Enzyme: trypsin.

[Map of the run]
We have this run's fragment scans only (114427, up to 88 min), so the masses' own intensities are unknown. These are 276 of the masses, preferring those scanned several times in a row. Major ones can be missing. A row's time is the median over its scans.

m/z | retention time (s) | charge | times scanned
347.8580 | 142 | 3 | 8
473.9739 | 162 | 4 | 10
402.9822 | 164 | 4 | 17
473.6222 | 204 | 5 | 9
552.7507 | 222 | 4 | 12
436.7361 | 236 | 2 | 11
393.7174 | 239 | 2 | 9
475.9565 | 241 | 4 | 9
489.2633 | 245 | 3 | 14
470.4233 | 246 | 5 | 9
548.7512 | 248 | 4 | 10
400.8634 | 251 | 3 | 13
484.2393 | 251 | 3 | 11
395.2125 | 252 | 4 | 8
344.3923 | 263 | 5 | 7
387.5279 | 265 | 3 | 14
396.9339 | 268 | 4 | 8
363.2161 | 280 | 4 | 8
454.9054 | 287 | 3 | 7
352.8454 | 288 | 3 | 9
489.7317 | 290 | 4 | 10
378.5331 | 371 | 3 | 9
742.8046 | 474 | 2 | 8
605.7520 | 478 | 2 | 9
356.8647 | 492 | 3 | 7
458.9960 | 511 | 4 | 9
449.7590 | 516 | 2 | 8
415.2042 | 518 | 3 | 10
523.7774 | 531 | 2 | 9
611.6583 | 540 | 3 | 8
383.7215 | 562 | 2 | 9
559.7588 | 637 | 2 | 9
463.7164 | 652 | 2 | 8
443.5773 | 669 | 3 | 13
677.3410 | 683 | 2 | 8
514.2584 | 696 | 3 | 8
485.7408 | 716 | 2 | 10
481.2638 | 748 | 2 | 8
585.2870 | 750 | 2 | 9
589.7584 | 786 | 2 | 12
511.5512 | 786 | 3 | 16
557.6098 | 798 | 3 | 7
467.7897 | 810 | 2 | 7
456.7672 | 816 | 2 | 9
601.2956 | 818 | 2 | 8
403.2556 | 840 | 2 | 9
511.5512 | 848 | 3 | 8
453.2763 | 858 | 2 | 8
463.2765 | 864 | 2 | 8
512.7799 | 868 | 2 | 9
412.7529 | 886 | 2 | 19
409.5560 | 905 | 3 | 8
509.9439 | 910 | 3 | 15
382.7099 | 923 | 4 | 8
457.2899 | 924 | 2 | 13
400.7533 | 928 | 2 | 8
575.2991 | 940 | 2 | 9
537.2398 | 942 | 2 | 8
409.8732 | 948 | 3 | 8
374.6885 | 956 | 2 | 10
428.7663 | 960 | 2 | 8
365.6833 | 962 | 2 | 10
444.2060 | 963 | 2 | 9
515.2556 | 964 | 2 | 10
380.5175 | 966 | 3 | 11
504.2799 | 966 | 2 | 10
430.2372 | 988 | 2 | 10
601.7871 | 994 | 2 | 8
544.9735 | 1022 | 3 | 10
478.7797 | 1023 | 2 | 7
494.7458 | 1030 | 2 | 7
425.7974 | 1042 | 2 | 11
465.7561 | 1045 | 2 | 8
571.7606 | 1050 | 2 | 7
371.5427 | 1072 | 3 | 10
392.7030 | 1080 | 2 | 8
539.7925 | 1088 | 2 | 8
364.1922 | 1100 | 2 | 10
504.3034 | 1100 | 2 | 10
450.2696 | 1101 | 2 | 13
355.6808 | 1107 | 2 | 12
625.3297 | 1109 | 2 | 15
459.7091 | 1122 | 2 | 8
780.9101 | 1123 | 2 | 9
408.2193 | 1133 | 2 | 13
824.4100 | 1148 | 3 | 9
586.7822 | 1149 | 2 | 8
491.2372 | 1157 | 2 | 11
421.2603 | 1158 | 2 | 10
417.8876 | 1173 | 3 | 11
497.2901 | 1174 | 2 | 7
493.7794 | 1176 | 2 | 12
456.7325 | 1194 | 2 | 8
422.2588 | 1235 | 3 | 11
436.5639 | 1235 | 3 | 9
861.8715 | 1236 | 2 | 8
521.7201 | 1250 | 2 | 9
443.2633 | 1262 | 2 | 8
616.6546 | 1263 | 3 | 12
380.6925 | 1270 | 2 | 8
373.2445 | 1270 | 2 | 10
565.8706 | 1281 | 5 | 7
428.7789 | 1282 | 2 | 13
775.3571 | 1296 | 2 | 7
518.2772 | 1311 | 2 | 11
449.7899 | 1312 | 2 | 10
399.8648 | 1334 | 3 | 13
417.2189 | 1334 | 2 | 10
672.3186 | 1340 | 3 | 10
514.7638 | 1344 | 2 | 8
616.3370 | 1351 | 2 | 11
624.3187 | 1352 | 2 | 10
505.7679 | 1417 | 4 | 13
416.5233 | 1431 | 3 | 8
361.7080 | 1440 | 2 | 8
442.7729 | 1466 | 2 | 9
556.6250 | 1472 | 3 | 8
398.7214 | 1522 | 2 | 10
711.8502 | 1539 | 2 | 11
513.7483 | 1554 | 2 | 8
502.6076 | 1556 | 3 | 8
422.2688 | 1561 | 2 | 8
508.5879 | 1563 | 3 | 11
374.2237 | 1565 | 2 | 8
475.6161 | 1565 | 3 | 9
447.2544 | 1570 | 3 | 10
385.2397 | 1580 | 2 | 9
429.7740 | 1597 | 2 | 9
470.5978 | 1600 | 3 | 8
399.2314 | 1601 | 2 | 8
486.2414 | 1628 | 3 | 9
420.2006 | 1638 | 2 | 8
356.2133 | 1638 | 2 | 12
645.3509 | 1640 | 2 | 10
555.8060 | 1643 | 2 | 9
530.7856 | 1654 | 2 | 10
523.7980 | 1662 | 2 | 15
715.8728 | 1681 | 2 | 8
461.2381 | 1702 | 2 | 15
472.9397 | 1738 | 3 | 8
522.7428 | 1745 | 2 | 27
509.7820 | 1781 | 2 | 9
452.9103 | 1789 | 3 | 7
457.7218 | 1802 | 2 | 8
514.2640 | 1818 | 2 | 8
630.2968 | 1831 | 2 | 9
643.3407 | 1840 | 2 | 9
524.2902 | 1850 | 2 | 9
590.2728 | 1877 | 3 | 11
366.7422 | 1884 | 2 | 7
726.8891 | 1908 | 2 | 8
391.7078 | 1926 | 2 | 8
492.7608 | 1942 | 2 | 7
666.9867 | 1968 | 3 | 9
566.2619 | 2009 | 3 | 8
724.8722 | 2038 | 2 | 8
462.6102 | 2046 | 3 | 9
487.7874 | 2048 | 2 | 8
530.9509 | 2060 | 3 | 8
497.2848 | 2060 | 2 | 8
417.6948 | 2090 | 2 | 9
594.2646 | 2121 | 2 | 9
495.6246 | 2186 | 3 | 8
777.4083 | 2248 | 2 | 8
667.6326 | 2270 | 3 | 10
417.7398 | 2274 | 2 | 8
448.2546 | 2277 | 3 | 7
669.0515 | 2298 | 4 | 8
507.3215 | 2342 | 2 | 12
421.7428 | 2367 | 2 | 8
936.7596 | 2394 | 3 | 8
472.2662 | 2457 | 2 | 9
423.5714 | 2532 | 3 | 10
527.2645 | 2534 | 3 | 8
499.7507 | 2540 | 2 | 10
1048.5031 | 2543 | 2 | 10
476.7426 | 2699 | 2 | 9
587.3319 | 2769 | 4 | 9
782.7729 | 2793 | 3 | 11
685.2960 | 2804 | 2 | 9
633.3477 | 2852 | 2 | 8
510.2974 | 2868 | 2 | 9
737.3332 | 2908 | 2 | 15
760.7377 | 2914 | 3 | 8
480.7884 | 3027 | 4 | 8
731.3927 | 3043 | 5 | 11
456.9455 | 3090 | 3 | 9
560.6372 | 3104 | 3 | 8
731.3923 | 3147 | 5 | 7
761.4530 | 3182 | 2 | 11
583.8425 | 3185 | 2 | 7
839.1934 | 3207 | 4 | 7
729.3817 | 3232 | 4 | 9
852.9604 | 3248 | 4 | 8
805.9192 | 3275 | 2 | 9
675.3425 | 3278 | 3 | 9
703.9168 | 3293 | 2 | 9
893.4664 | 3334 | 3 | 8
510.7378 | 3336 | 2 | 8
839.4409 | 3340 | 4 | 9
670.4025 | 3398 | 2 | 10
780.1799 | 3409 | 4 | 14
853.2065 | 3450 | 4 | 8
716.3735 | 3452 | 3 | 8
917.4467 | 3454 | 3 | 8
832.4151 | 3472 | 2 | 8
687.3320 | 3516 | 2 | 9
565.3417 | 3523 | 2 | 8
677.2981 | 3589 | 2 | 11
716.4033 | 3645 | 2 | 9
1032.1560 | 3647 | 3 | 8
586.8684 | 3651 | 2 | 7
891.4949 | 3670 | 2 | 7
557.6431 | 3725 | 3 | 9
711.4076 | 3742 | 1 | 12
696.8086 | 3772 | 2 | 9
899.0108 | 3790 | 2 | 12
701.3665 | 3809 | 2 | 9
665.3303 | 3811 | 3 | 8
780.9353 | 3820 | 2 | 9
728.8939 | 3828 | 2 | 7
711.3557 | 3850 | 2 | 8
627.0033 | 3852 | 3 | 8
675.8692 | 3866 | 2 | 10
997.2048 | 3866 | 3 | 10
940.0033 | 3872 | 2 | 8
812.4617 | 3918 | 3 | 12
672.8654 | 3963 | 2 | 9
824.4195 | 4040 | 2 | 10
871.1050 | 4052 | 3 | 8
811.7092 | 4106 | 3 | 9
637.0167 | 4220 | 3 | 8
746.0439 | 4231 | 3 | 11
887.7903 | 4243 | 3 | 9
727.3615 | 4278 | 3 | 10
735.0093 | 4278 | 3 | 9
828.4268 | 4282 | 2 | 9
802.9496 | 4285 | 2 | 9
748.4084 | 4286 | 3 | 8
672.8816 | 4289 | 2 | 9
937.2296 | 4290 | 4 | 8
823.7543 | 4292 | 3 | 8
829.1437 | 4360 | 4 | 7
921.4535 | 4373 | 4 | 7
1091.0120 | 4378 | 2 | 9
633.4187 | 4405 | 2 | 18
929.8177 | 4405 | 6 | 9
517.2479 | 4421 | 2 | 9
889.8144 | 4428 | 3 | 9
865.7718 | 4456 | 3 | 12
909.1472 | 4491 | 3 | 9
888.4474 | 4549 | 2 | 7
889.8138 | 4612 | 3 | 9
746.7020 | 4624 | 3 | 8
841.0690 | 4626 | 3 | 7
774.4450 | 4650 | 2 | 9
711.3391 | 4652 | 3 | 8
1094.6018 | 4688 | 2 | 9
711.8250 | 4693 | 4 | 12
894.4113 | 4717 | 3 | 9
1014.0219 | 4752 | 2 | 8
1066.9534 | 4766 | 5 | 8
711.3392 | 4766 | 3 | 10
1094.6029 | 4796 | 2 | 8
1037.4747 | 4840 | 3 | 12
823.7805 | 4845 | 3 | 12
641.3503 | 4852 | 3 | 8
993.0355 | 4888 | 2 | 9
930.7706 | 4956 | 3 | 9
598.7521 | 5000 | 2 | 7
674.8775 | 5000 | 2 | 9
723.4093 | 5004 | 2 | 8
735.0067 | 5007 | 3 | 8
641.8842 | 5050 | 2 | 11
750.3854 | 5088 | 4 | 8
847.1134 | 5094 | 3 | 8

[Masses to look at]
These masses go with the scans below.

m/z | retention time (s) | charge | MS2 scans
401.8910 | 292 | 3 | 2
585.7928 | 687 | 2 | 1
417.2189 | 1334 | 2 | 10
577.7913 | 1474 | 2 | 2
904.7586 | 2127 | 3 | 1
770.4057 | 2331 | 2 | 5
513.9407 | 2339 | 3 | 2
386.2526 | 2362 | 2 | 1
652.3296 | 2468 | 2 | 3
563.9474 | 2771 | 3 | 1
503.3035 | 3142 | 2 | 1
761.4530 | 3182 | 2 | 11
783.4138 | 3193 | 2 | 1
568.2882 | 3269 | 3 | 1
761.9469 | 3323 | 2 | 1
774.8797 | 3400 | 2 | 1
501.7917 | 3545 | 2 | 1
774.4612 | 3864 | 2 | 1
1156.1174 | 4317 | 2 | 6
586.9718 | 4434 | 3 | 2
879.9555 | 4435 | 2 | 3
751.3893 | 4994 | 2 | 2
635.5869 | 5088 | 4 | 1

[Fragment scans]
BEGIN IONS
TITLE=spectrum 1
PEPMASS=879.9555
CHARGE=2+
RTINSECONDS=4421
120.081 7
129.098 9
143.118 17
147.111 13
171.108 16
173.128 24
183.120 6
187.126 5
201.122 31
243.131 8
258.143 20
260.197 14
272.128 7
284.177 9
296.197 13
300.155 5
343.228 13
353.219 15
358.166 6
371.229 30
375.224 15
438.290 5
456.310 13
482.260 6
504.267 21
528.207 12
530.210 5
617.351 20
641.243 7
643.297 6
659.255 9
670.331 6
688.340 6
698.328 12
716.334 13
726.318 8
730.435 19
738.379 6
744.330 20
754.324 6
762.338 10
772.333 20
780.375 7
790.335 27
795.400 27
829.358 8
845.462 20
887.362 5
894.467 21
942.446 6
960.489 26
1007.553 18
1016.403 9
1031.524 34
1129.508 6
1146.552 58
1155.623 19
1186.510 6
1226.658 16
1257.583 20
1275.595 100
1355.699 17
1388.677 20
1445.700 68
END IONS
Rank 1: LSIGIEDADDLLEDIK
Confidence in the match: very strong, 99%
Alternatives: none
Fragment ions:
y1 147.111
a2 173.128
b2 201.122
int SIG 258.143
y2 260.197
b3-H2O 296.197
int GIE 300.155
b4-H2O 353.219
b4 371.229
y3 375.224
y4 504.267
y5 617.351
y6 730.435
y7 845.462
y8 960.489
y9 1031.524
y10 1146.552
y11-H2O 1257.583
y11 1275.595
y12 1388.677
y13 1445.700
Further peaks fit a co-eluting peptide: TSTIEAFLVGSEALYR (2+, m/z 878.96): y6 738.379, y7 795.400, y8 894.467, y9 1007.553

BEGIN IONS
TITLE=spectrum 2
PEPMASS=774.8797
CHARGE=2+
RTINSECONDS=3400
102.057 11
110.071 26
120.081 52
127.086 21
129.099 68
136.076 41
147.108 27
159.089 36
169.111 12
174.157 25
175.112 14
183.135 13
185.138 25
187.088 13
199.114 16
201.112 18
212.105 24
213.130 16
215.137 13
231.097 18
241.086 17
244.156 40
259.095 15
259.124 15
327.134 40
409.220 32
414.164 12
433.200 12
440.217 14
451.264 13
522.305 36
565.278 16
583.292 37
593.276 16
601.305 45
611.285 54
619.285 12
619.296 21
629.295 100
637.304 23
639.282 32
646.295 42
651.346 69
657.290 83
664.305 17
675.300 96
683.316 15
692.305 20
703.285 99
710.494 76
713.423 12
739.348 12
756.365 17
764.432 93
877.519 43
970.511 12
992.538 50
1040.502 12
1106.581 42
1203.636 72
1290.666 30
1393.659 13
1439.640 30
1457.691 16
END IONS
Rank 1: EESPNDLLELSFR
Confidence in the match: very strong, 99%
Alternatives: none
Fragment ions:
a1 102.057
imm(F) 120.081
a2 231.097
b2-H2O 241.086
b2 259.095
y3 409.220
int SPND 414.164
int PNDL 440.217
y4 522.305
y5 651.346
y6 764.432
y7 877.519
y8 992.538
y9 1106.581
y10 1203.636
y11 1290.666

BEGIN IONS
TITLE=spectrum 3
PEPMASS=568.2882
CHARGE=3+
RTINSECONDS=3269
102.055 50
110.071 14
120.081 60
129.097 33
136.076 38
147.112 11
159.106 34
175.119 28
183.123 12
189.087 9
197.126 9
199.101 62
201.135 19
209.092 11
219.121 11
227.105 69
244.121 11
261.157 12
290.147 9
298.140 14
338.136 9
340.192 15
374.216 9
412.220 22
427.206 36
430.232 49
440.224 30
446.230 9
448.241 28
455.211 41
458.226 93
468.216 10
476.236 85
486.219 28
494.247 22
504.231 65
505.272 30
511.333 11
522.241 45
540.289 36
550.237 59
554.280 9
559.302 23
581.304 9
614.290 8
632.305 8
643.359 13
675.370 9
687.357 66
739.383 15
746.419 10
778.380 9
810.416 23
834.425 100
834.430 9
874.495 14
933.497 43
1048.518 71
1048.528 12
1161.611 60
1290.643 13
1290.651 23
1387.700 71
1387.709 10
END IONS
Rank 1: VSEPELDVFFLHDR
Confidence in the match: very strong, 99%
Alternatives: none
Fragment ions:
imm(E) 102.055
imm(H) 110.071
imm(F) 120.081
y1 175.119
y2 290.147
b3-H2O 298.140
y3 427.206
int PELD 455.211
y4 540.289
int PELDV 554.280
y9++ 581.304
y5 687.357
y6 834.425
y7 933.497
y8 1048.518
y9 1161.611
y10 1290.651
y11 1387.700

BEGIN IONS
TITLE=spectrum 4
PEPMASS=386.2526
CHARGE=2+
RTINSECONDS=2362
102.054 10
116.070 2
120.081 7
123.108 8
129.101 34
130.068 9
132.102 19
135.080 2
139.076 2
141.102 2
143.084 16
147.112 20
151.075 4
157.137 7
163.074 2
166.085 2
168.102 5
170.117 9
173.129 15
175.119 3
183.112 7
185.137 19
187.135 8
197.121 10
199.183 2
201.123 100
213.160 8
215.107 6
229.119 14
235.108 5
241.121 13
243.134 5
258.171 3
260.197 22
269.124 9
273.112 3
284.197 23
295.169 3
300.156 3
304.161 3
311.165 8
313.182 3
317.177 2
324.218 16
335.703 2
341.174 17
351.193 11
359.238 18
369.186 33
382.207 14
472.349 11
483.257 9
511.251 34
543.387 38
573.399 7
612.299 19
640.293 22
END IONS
Rank 1: not identified

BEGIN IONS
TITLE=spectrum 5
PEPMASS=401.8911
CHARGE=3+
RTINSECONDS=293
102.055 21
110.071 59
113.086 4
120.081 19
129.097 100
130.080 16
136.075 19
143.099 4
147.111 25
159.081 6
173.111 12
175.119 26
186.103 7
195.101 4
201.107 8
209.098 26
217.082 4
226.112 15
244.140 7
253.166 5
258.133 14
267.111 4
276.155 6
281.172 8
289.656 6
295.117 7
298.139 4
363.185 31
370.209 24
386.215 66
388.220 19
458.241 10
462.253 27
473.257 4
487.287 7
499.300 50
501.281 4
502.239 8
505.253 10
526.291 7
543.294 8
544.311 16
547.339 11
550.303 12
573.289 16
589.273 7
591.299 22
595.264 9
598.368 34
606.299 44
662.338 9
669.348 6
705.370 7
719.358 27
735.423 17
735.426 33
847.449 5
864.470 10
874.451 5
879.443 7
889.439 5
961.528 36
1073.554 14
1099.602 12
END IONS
Rank 1: NKPEHVLPNR
Confidence in the match: very strong, 99%
Alternatives: none
Fragment ions:
imm(E) 102.055
imm(H) 110.071
y1 175.119
y3 386.215
y4 499.300
b5-NH3 589.273
y5 598.368
b5 606.299
b6 705.370
y6 735.426
y7-NH3 847.449
y7 864.470
y8 961.528

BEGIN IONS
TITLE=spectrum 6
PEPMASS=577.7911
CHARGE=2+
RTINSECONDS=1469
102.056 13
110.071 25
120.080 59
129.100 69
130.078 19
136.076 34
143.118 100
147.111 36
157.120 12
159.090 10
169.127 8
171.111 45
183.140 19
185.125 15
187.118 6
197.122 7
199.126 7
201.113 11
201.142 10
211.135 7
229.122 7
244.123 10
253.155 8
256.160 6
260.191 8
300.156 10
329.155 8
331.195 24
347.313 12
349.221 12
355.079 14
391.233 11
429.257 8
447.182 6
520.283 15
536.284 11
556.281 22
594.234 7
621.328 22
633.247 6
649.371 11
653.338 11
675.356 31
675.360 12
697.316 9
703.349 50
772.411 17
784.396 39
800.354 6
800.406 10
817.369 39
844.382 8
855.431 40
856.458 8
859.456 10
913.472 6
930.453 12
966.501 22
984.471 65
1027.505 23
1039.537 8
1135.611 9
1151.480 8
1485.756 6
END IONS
Rank 1: AVEAYTEMIK
Confidence in the match: very strong, 99%
Alternatives: none
Fragment ions:
imm(E) 102.056
imm(Y) 136.076
a2 143.118
y1 147.111
b2 171.111
b3 300.156
y3 391.233
y4 520.283
y5 621.328
y6 784.396
y7 855.431
y8 984.471

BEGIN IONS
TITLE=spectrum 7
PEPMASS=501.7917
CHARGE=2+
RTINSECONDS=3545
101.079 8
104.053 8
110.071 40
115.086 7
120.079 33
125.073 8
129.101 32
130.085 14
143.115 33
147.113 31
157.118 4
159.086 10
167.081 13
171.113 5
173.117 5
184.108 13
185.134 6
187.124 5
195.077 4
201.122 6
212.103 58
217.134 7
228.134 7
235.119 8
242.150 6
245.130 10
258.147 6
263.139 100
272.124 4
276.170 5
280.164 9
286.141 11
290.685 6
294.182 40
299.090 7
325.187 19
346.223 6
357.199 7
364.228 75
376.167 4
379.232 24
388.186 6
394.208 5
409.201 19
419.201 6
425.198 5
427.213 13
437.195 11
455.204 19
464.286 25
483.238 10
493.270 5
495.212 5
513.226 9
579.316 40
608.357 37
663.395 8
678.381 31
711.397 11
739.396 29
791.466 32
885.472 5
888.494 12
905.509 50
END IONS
Rank 1: no peptide assigned

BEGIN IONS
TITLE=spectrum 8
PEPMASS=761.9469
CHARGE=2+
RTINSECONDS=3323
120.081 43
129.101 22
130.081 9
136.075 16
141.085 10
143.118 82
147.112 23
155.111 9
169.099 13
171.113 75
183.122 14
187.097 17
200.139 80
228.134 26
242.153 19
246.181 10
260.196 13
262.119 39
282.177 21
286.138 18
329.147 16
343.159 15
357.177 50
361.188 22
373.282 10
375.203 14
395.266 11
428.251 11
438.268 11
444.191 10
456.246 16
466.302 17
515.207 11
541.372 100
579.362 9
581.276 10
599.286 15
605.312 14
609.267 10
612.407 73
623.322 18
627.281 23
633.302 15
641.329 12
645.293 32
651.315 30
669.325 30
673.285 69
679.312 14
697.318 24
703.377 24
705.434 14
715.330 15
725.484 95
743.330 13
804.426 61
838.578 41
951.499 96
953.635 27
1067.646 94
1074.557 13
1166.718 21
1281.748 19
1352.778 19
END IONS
Rank 1: AVAN[+0.9840]VNDIIAPALIK
Confidence in the match: very strong, 99%
Alternatives: none
Fragment ions:
y1-H2O 129.101
a2 143.118
y1 147.112
int AP 169.099
b2 171.113
b3 242.153
y2 260.196
int VAN[+0.9840] 286.138
int N[+0.9840]VN 329.147
int NDI 343.159
b4 357.177
y3 373.282
int IIAP 395.266
a5 428.251
b5 456.246
y5 541.372
y6 612.407
y7 725.484
y8 838.578
y10 1067.646
y11 1166.718
y12 1281.748
y13 1352.778

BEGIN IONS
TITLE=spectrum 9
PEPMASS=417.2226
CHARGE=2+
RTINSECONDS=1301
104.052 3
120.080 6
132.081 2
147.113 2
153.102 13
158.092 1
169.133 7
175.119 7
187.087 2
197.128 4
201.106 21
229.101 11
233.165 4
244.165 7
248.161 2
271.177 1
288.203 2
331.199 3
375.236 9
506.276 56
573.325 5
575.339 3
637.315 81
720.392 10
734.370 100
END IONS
Rank 1: VPMMSLR
Confidence in the match: very strong, 99%
Alternatives: none
Fragment ions:
imm(M) 104.052
y1-NH3 158.092
a2 169.133
y1 175.119
b2 197.128
int PM-CO 201.106
int PM 229.101
y2-NH3 271.177
y2 288.203
y3 375.236
y4 506.276
y5 637.315
y6 734.370

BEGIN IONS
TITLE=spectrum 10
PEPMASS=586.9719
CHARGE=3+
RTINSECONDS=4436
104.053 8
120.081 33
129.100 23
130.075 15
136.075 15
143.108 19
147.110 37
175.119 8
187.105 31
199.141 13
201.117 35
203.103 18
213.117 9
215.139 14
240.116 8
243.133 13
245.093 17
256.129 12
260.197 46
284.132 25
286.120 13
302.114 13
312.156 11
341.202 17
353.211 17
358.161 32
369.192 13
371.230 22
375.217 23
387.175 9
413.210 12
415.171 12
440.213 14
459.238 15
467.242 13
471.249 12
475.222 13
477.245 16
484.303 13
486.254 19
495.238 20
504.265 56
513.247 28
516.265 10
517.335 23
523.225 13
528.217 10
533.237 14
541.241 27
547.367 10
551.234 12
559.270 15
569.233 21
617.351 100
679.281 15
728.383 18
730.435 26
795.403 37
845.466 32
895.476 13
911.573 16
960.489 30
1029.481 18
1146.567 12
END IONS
Same neutral mass as scan 1, in a different charge state and at about the same time. Shared peaks include that scan's y2, y3, y4, y5, y6, y7, y8 and y10.
Rank 1: LSIGIEDADDLLEDIK
Confidence in the match: very strong, 99%
Alternatives: none
Fragment ions:
y1 147.110
y2 260.197
int IED 358.161
b4 371.230
y3 375.217
int DLLE 471.249
y4-H2O 486.254
y4 504.265
y9++ 516.265
y5 617.351
b7 728.383
y6 730.435
y7 845.466
y8 960.489
b10 1029.481
y10 1146.567

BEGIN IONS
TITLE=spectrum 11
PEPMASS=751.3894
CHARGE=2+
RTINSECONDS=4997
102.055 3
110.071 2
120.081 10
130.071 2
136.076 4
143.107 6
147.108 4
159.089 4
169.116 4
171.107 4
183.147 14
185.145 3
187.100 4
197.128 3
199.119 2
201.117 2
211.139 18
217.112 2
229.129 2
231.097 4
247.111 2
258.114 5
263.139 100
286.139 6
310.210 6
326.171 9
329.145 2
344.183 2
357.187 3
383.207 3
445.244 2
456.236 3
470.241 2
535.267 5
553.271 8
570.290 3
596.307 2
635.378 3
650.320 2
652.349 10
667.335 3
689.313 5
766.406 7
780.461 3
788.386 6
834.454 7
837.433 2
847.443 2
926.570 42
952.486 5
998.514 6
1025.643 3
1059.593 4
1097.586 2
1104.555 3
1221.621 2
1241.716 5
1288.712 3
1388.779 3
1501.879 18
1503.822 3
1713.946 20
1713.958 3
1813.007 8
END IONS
Rank 1: GIDVANPVWSTVPF
Confidence in the match: strong, 85%
Alternatives: other - very weak, 15%
Fragment ions:
imm(F) 120.081
y2 263.139
b3 286.139
int PVW 383.207
y4-H2O 445.244
int PVWS 470.241
b6-NH3 553.271
b6 570.290
b7-NH3 650.320
b7 667.335
b8 766.406
b9 952.486
b12-H2O 1221.621

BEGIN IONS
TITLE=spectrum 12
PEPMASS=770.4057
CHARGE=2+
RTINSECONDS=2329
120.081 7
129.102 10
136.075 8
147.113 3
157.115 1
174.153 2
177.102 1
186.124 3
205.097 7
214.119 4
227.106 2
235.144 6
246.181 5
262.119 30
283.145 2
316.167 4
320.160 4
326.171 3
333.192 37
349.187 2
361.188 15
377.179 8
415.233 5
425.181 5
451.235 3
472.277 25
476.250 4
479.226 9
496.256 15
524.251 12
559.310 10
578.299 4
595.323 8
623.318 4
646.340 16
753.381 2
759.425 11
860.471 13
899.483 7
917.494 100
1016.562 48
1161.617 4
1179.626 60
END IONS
Rank 1: FGGVYVGTLSSPEVK
Confidence in the match: very strong, 99%
Alternatives: none
Fragment ions:
imm(F) 120.081
y1-H2O 129.102
imm(Y) 136.075
y1 147.113
a2 177.102
b2 205.097
int GGV 214.119
y2 246.181
b3 262.119
int GVY 320.160
int PEV 326.171
a4 333.192
b4 361.188
int GGVY 377.179
y4 472.277
a5 496.256
b5 524.251
y5 559.310
a6 595.323
b6 623.318
y6 646.340
y7 759.425
y8 860.471
y9-H2O 899.483
y9 917.494
y10 1016.562
y11-H2O 1161.617
y11 1179.626

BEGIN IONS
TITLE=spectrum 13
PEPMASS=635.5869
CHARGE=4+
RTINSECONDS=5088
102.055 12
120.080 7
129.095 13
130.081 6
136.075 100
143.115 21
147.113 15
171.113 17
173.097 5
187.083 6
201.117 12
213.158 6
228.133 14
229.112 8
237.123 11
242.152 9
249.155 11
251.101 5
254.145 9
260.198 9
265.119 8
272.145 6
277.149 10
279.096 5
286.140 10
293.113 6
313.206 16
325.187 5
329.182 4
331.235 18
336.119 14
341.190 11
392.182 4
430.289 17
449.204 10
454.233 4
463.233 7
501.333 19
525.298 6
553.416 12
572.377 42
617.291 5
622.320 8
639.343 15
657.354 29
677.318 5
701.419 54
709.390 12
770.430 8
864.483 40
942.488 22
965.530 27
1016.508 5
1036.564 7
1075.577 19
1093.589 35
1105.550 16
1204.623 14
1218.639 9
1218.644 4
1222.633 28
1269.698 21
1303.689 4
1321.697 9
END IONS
Rank 1: VAGITTNIGDYLVEGATYEAAVALK
Confidence in the match: very strong, 99%
Alternatives: none
Fragment ions:
imm(E) 102.055
imm(Y) 136.075
a2 143.115
y1 147.113
b2 171.113
int LV 213.158
b3 228.133
int TY-CO 237.123
int DY-CO 251.101
y2 260.198
int TY 265.119
int DY 279.096
int IGD 286.140
int YE 293.113
int TNI 329.182
y3 331.235
int GDY 336.119
int DYL 392.182
int IGDY 449.204
b6-H2O 525.298
y6 572.377
b7-H2O 639.343
b7 657.354
y7 701.419
y8 864.483
b10 942.488
y9 965.530
y10 1036.564
y11-H2O 1075.577
y11 1093.589
b11 1105.550
y12-H2O 1204.623
b12 1218.639
y12 1222.633
y13-H2O 1303.689
y13 1321.697

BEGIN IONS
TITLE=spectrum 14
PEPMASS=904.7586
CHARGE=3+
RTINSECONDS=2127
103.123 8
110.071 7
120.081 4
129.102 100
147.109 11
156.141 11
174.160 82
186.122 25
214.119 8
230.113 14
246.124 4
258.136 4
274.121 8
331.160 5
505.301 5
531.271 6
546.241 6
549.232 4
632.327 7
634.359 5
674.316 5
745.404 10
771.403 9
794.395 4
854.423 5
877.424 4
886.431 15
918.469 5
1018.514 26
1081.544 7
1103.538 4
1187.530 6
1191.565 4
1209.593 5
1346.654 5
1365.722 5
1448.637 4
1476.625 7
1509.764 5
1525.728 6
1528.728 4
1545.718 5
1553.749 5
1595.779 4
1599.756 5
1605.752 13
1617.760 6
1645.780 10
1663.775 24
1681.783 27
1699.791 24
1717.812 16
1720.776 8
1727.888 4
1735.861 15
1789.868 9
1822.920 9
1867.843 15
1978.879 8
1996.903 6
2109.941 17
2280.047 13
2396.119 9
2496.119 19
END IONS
Rank 1: NVTDGLNQFDGSDHQYFHSIASTR via the M+3 peak
Confidence in the match: strong, 90%
Alternatives: none
Fragment ions:
imm(H) 110.071
imm(F) 120.081
a2 186.122
b2 214.119
y6 634.359
y7 771.403
y8 918.469
y9 1081.544
y10 1209.593
y11 1346.654
y14 1605.752
y15 1720.776
y16 1867.843
y17-NH3 1978.879
y18 2109.941
y20 2280.047
y22 2496.119

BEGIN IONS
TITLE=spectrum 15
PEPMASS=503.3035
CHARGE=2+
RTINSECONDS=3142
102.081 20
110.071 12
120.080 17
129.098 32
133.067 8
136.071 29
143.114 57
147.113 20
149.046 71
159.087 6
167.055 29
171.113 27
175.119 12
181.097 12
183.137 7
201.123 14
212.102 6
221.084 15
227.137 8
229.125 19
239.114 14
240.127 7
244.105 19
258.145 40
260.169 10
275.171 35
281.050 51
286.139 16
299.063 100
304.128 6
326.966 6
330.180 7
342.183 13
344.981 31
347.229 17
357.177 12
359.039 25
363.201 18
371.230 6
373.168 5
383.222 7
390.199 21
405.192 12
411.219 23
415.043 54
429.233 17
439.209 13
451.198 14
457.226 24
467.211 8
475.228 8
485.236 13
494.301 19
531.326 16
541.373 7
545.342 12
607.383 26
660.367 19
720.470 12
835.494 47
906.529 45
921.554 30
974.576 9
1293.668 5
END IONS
Rank 1: VADILFSLK
Confidence in the match: very strong, 99%
Alternatives: none
Fragment ions:
imm(F) 120.080
y1 147.113
b2 171.113
a3 258.145
b3 286.139
y3 347.229
y4 494.301
y5 607.383
y6 720.470
y7 835.494
y8 906.529

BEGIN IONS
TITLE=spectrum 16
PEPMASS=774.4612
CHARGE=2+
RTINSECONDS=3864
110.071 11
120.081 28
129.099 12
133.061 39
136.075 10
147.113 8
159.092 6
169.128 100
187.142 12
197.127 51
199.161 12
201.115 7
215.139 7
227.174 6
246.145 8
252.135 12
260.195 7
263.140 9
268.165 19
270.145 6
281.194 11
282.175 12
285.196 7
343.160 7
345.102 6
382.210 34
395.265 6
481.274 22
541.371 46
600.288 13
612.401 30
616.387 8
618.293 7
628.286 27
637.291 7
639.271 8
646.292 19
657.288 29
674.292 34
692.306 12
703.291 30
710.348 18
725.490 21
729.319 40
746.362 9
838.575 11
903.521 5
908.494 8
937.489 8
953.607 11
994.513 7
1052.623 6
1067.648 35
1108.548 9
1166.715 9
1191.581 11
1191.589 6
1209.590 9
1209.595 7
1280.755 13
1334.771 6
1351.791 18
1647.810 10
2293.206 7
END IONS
Relative to scan 8, the neutral mass is about 25.03 Da heavier. The peaks in common include that scan's y1, y2, y5, y6, y7, y8, y10 and y11. Moved by the same mass: scan 8's b4 to 382.210, b5 to 481.274.
Rank 1: [+26.0157]-AVANVNDIIAPALIK
Confidence in the match: strong, 85%
Alternatives: other - very weak, 15%
Fragment ions:
y1 147.113
b2 197.127
y2 260.195
b3 268.165
int NDI 343.160
b4 382.210
int IIAP 395.265
b5 481.274
y5 541.371
y6 612.401
b7 710.348
y7 725.490
y8 838.575
y9 953.607
y10 1067.648
y11 1166.715
y12 1280.755
y13-NH3 1334.771
y13 1351.791

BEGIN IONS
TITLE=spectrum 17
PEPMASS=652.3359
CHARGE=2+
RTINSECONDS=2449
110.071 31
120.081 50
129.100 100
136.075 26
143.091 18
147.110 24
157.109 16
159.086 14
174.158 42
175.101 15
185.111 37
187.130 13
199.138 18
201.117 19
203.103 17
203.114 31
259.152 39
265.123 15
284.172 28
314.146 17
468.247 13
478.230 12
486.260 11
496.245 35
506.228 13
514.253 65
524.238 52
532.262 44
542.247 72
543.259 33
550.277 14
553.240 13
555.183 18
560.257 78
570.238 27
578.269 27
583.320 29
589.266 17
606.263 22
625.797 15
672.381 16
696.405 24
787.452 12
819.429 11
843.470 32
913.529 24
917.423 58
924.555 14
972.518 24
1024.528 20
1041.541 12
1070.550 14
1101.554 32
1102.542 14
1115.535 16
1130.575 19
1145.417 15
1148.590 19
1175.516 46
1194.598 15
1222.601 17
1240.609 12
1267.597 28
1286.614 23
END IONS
Rank 1: TTEEFIEAVHK
Confidence in the match: moderate, 80%
Alternatives: other - very weak, 20%
Fragment ions:
imm(H) 110.071
imm(F) 120.081
b2 203.103
y2 284.172
y5 583.320
y6 696.405
y7 843.470
y8 972.518
y9 1101.554

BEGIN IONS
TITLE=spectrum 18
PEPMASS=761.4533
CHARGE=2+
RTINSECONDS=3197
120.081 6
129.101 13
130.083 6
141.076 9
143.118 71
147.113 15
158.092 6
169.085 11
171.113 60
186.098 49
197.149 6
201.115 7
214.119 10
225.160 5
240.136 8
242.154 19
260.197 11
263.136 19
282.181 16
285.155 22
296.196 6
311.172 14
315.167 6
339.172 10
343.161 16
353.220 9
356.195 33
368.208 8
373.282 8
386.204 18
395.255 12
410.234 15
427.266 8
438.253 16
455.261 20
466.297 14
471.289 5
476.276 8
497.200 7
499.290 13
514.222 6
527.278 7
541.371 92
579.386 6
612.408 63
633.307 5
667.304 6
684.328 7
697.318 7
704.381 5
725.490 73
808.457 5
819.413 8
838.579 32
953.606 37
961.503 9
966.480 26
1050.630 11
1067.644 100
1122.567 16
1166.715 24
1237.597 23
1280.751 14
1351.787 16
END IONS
Compared with scan 8, this peptide measures about 0.99 Da lighter. The peaks in common include scan 8's y2, y3, y5, y6, y7, y8, y10 and y11. Shifted by that mass: that scan's b4 to 356.195, b5 to 455.261, y12 to 1280.751, y13 to 1351.787.
Rank 1: AVANVNDIIAPALIK
Confidence in the match: very strong, 99%
Alternatives: none
Fragment ions:
y1-H2O 129.101
a2 143.118
y1 147.113
b2 171.113
int NV 214.119
int APA 240.136
b3 242.154
y2 260.197
int IAP 282.181
int VAN 285.155
b4-NH3 339.172
int NDI 343.161
int IAPA 353.220
b4 356.195
y3 373.282
a5 427.266
b5 455.261
y5 541.371
y6 612.408
b7-NH3 667.304
b7 684.328
y7 725.490
y8 838.579
y9 953.606
y10-NH3 1050.630
y10 1067.644
y11 1166.715
y12 1280.751
y13 1351.787

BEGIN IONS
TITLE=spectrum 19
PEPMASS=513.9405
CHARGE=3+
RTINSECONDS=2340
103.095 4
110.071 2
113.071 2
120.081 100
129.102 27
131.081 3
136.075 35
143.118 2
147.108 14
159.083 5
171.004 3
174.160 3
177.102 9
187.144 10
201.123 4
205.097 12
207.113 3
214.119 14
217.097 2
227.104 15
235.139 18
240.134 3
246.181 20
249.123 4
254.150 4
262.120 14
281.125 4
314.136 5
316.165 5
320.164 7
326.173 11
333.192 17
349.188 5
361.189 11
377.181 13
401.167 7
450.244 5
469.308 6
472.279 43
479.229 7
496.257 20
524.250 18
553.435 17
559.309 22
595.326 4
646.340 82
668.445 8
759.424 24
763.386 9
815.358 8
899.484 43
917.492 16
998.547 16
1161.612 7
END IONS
Same neutral mass as scan 12, at another charge and at about the same time. The peaks in common include scan 12's b4, b5, y2, y4, y5, y6, y7 and y9.
Rank 1: FGGVYVGTLSSPEVK
Confidence in the match: very strong, 99%
Alternatives: none
Fragment ions:
imm(F) 120.081
y1-H2O 129.102
imm(Y) 136.075
a2 177.102
int LS 201.123
b2 205.097
int GGV 214.119
int PE 227.104
y2 246.181
b3 262.120
int SPE 314.136
int PEV 326.173
a4 333.192
b4 361.189
int GGVY 377.181
int SSPE 401.167
y9-H2O++ 450.244
y4 472.279
a5 496.257
b5 524.250
y5 559.309
y6 646.340
y7 759.424
y9-H2O 899.484
y9 917.492
y10-H2O 998.547
y11-H2O 1161.612

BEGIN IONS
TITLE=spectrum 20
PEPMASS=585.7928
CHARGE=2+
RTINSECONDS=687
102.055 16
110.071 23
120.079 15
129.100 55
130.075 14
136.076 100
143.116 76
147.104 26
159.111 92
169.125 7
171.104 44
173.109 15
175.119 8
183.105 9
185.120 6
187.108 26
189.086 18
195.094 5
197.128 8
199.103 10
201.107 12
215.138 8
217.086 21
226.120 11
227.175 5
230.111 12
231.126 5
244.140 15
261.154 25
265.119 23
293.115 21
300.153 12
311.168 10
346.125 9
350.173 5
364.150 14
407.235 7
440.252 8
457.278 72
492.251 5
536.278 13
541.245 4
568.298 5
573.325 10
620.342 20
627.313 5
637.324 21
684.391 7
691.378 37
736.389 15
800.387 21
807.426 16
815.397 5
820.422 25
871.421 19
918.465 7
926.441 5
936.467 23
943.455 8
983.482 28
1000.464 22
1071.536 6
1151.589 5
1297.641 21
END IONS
Compared with scan 6, the neutral mass is about 16.00 Da heavier. Recurring here: scan 6's b3. Moved by the same mass: that scan's y3 to 407.235, y4 to 536.278, y5 to 637.324, y6 to 800.387, y7 to 871.421.
Rank 1: AVEAYTEM[+15.9949]IK
Confidence in the match: strong, 90%
Alternatives: none
Fragment ions:
imm(E) 102.055
imm(Y) 136.076
a2 143.116
b3 300.153
int EAY 364.150
y3 407.235
y4 536.278
y5-CH4SO 573.325
y5 637.324
y6-CH4SO 736.389
y6 800.387
y7-CH4SO 807.426
y7 871.421
y8-CH4SO 936.467
y8 1000.464
Further peaks fit a co-eluting peptide: SEEIPEKQEQYTFK (3+, m/z 585.95): b3 346.125, y6 815.397, y7 943.455, y10 1297.641

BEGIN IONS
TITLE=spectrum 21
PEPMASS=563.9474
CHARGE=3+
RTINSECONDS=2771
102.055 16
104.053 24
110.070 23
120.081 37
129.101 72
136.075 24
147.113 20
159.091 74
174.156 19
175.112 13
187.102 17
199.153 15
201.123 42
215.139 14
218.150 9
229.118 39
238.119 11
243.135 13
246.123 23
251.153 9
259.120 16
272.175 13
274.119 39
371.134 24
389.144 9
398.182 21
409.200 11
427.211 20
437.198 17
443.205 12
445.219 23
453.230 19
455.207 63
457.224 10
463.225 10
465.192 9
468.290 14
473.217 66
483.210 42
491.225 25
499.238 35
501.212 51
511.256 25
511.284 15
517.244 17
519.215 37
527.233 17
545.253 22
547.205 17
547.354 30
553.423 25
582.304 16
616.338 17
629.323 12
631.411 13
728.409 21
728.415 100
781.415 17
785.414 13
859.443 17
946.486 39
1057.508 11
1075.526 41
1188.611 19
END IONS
Rank 1: LDSWIESMPYHIAK
Confidence in the match: very strong, 99%
Alternatives: none
Fragment ions:
imm(E) 102.055
imm(M) 104.053
imm(H) 110.070
y1-H2O 129.101
imm(Y) 136.075
y1 147.113
imm(W) 159.091
a2 201.123
y2 218.150
b2 229.118
int DSW-H2O 371.134
int DSW 389.144
int PYH 398.182
y4 468.290
int PYHIA 582.304
y6 728.409
y7 859.443
y8 946.486
y9-H2O 1057.508
y9 1075.526
y10 1188.611

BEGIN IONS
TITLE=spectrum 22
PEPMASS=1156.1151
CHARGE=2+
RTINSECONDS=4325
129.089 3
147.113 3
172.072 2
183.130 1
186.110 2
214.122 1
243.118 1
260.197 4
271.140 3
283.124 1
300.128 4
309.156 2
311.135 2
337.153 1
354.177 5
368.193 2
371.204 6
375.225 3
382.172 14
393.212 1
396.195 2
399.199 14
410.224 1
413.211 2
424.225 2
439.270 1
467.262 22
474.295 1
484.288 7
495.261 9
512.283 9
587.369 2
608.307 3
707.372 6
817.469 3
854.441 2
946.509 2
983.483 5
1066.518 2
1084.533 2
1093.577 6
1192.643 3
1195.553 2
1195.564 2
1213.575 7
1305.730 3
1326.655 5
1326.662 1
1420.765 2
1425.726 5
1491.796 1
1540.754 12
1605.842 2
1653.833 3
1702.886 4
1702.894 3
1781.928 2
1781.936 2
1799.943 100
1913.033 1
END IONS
Rank 1: GAGNVIPPNADLVFETELVDIK
Confidence in the match: very strong, 99%
Alternatives: none
Fragment ions:
y1 147.113
int GN 172.072
y2 260.197
int GNV 271.140
b4 300.128
int PPN 309.156
a5 371.204
y3 375.225
b5-NH3 382.172
b5 399.199
y4 474.295
a6 484.288
b6-NH3 495.261
b6 512.283
y5 587.369
int PPNADL 608.307
y7 817.469
y8 946.509
y9 1093.577
y10 1192.643
y11 1305.730
y12 1420.765
y13 1491.796
y14 1605.842
y15 1702.886
y16-H2O 1781.936
y16 1799.943
y17 1913.033

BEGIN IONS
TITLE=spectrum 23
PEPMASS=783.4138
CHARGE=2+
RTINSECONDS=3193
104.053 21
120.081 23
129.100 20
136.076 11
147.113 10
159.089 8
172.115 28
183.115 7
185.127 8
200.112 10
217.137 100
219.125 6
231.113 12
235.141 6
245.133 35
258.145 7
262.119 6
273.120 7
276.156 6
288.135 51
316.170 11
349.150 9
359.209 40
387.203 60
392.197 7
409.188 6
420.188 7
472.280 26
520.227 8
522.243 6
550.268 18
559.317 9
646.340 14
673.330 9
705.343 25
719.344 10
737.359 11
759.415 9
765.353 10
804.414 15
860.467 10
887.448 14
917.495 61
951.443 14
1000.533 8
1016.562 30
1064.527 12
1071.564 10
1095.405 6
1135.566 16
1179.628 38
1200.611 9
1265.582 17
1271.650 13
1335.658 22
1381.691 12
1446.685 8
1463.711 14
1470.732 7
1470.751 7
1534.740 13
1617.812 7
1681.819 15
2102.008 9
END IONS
Against scan 19, the neutral mass is about 26.01 Da heavier. Shared peaks include scan 19's y4, y6 and y9. Moved by the same mass: that scan's b2 to 231.113, b3 to 288.135, b4 to 387.203, b5 to 550.268.
Rank 1: [+26.0157]-FGGVYVGTLSSPEVK
Confidence in the match: moderate, 80%
Alternatives: [+26.0157]-FGGVYVGTLSSPVEK - very weak, 5%
These differ by one swap of neighbours.
Fragment ions (best match):
imm(F) 120.081
imm(Y) 136.076
y1 147.113
b2 231.113
int VGT 258.145
b3 288.135
a4 359.209
b4 387.203
y4 472.280
b5 550.268
y6 646.340
y8 860.467
y9 917.495
y10 1016.562
y11 1179.628

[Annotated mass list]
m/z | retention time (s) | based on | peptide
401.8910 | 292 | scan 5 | NKPEHVLPNR
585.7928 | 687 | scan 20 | AVEAYTEM[+15.9949]IK
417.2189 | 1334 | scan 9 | VPMMSLR
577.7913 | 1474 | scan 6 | AVEAYTEMIK
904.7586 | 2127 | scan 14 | NVTDGLNQFDGSDHQYFHSIASTR via the M+3 peak
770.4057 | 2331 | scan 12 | FGGVYVGTLSSPEVK
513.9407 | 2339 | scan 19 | FGGVYVGTLSSPEVK
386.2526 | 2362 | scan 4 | unknown
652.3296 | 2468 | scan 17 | TTEEFIEAVHK (uncertain)
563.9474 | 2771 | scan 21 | LDSWIESMPYHIAK
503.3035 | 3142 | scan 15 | VADILFSLK
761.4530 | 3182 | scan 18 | AVANVNDIIAPALIK
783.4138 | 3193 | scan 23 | [+26.0157]-FGGVYVGTLSSPEVK (uncertain)
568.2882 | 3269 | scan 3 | VSEPELDVFFLHDR
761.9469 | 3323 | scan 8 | AVAN[+0.9840]VNDIIAPALIK
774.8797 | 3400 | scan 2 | EESPNDLLELSFR
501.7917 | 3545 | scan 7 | unknown
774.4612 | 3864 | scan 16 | [+26.0157]-AVANVNDIIAPALIK
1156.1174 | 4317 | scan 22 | GAGNVIPPNADLVFETELVDIK
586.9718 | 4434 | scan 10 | LSIGIEDADDLLEDIK
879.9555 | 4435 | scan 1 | LSIGIEDADDLLEDIK
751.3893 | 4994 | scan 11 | GIDVANPVWSTVPF
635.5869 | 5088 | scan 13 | VAGITTNIGDYLVEGATYEAAVALK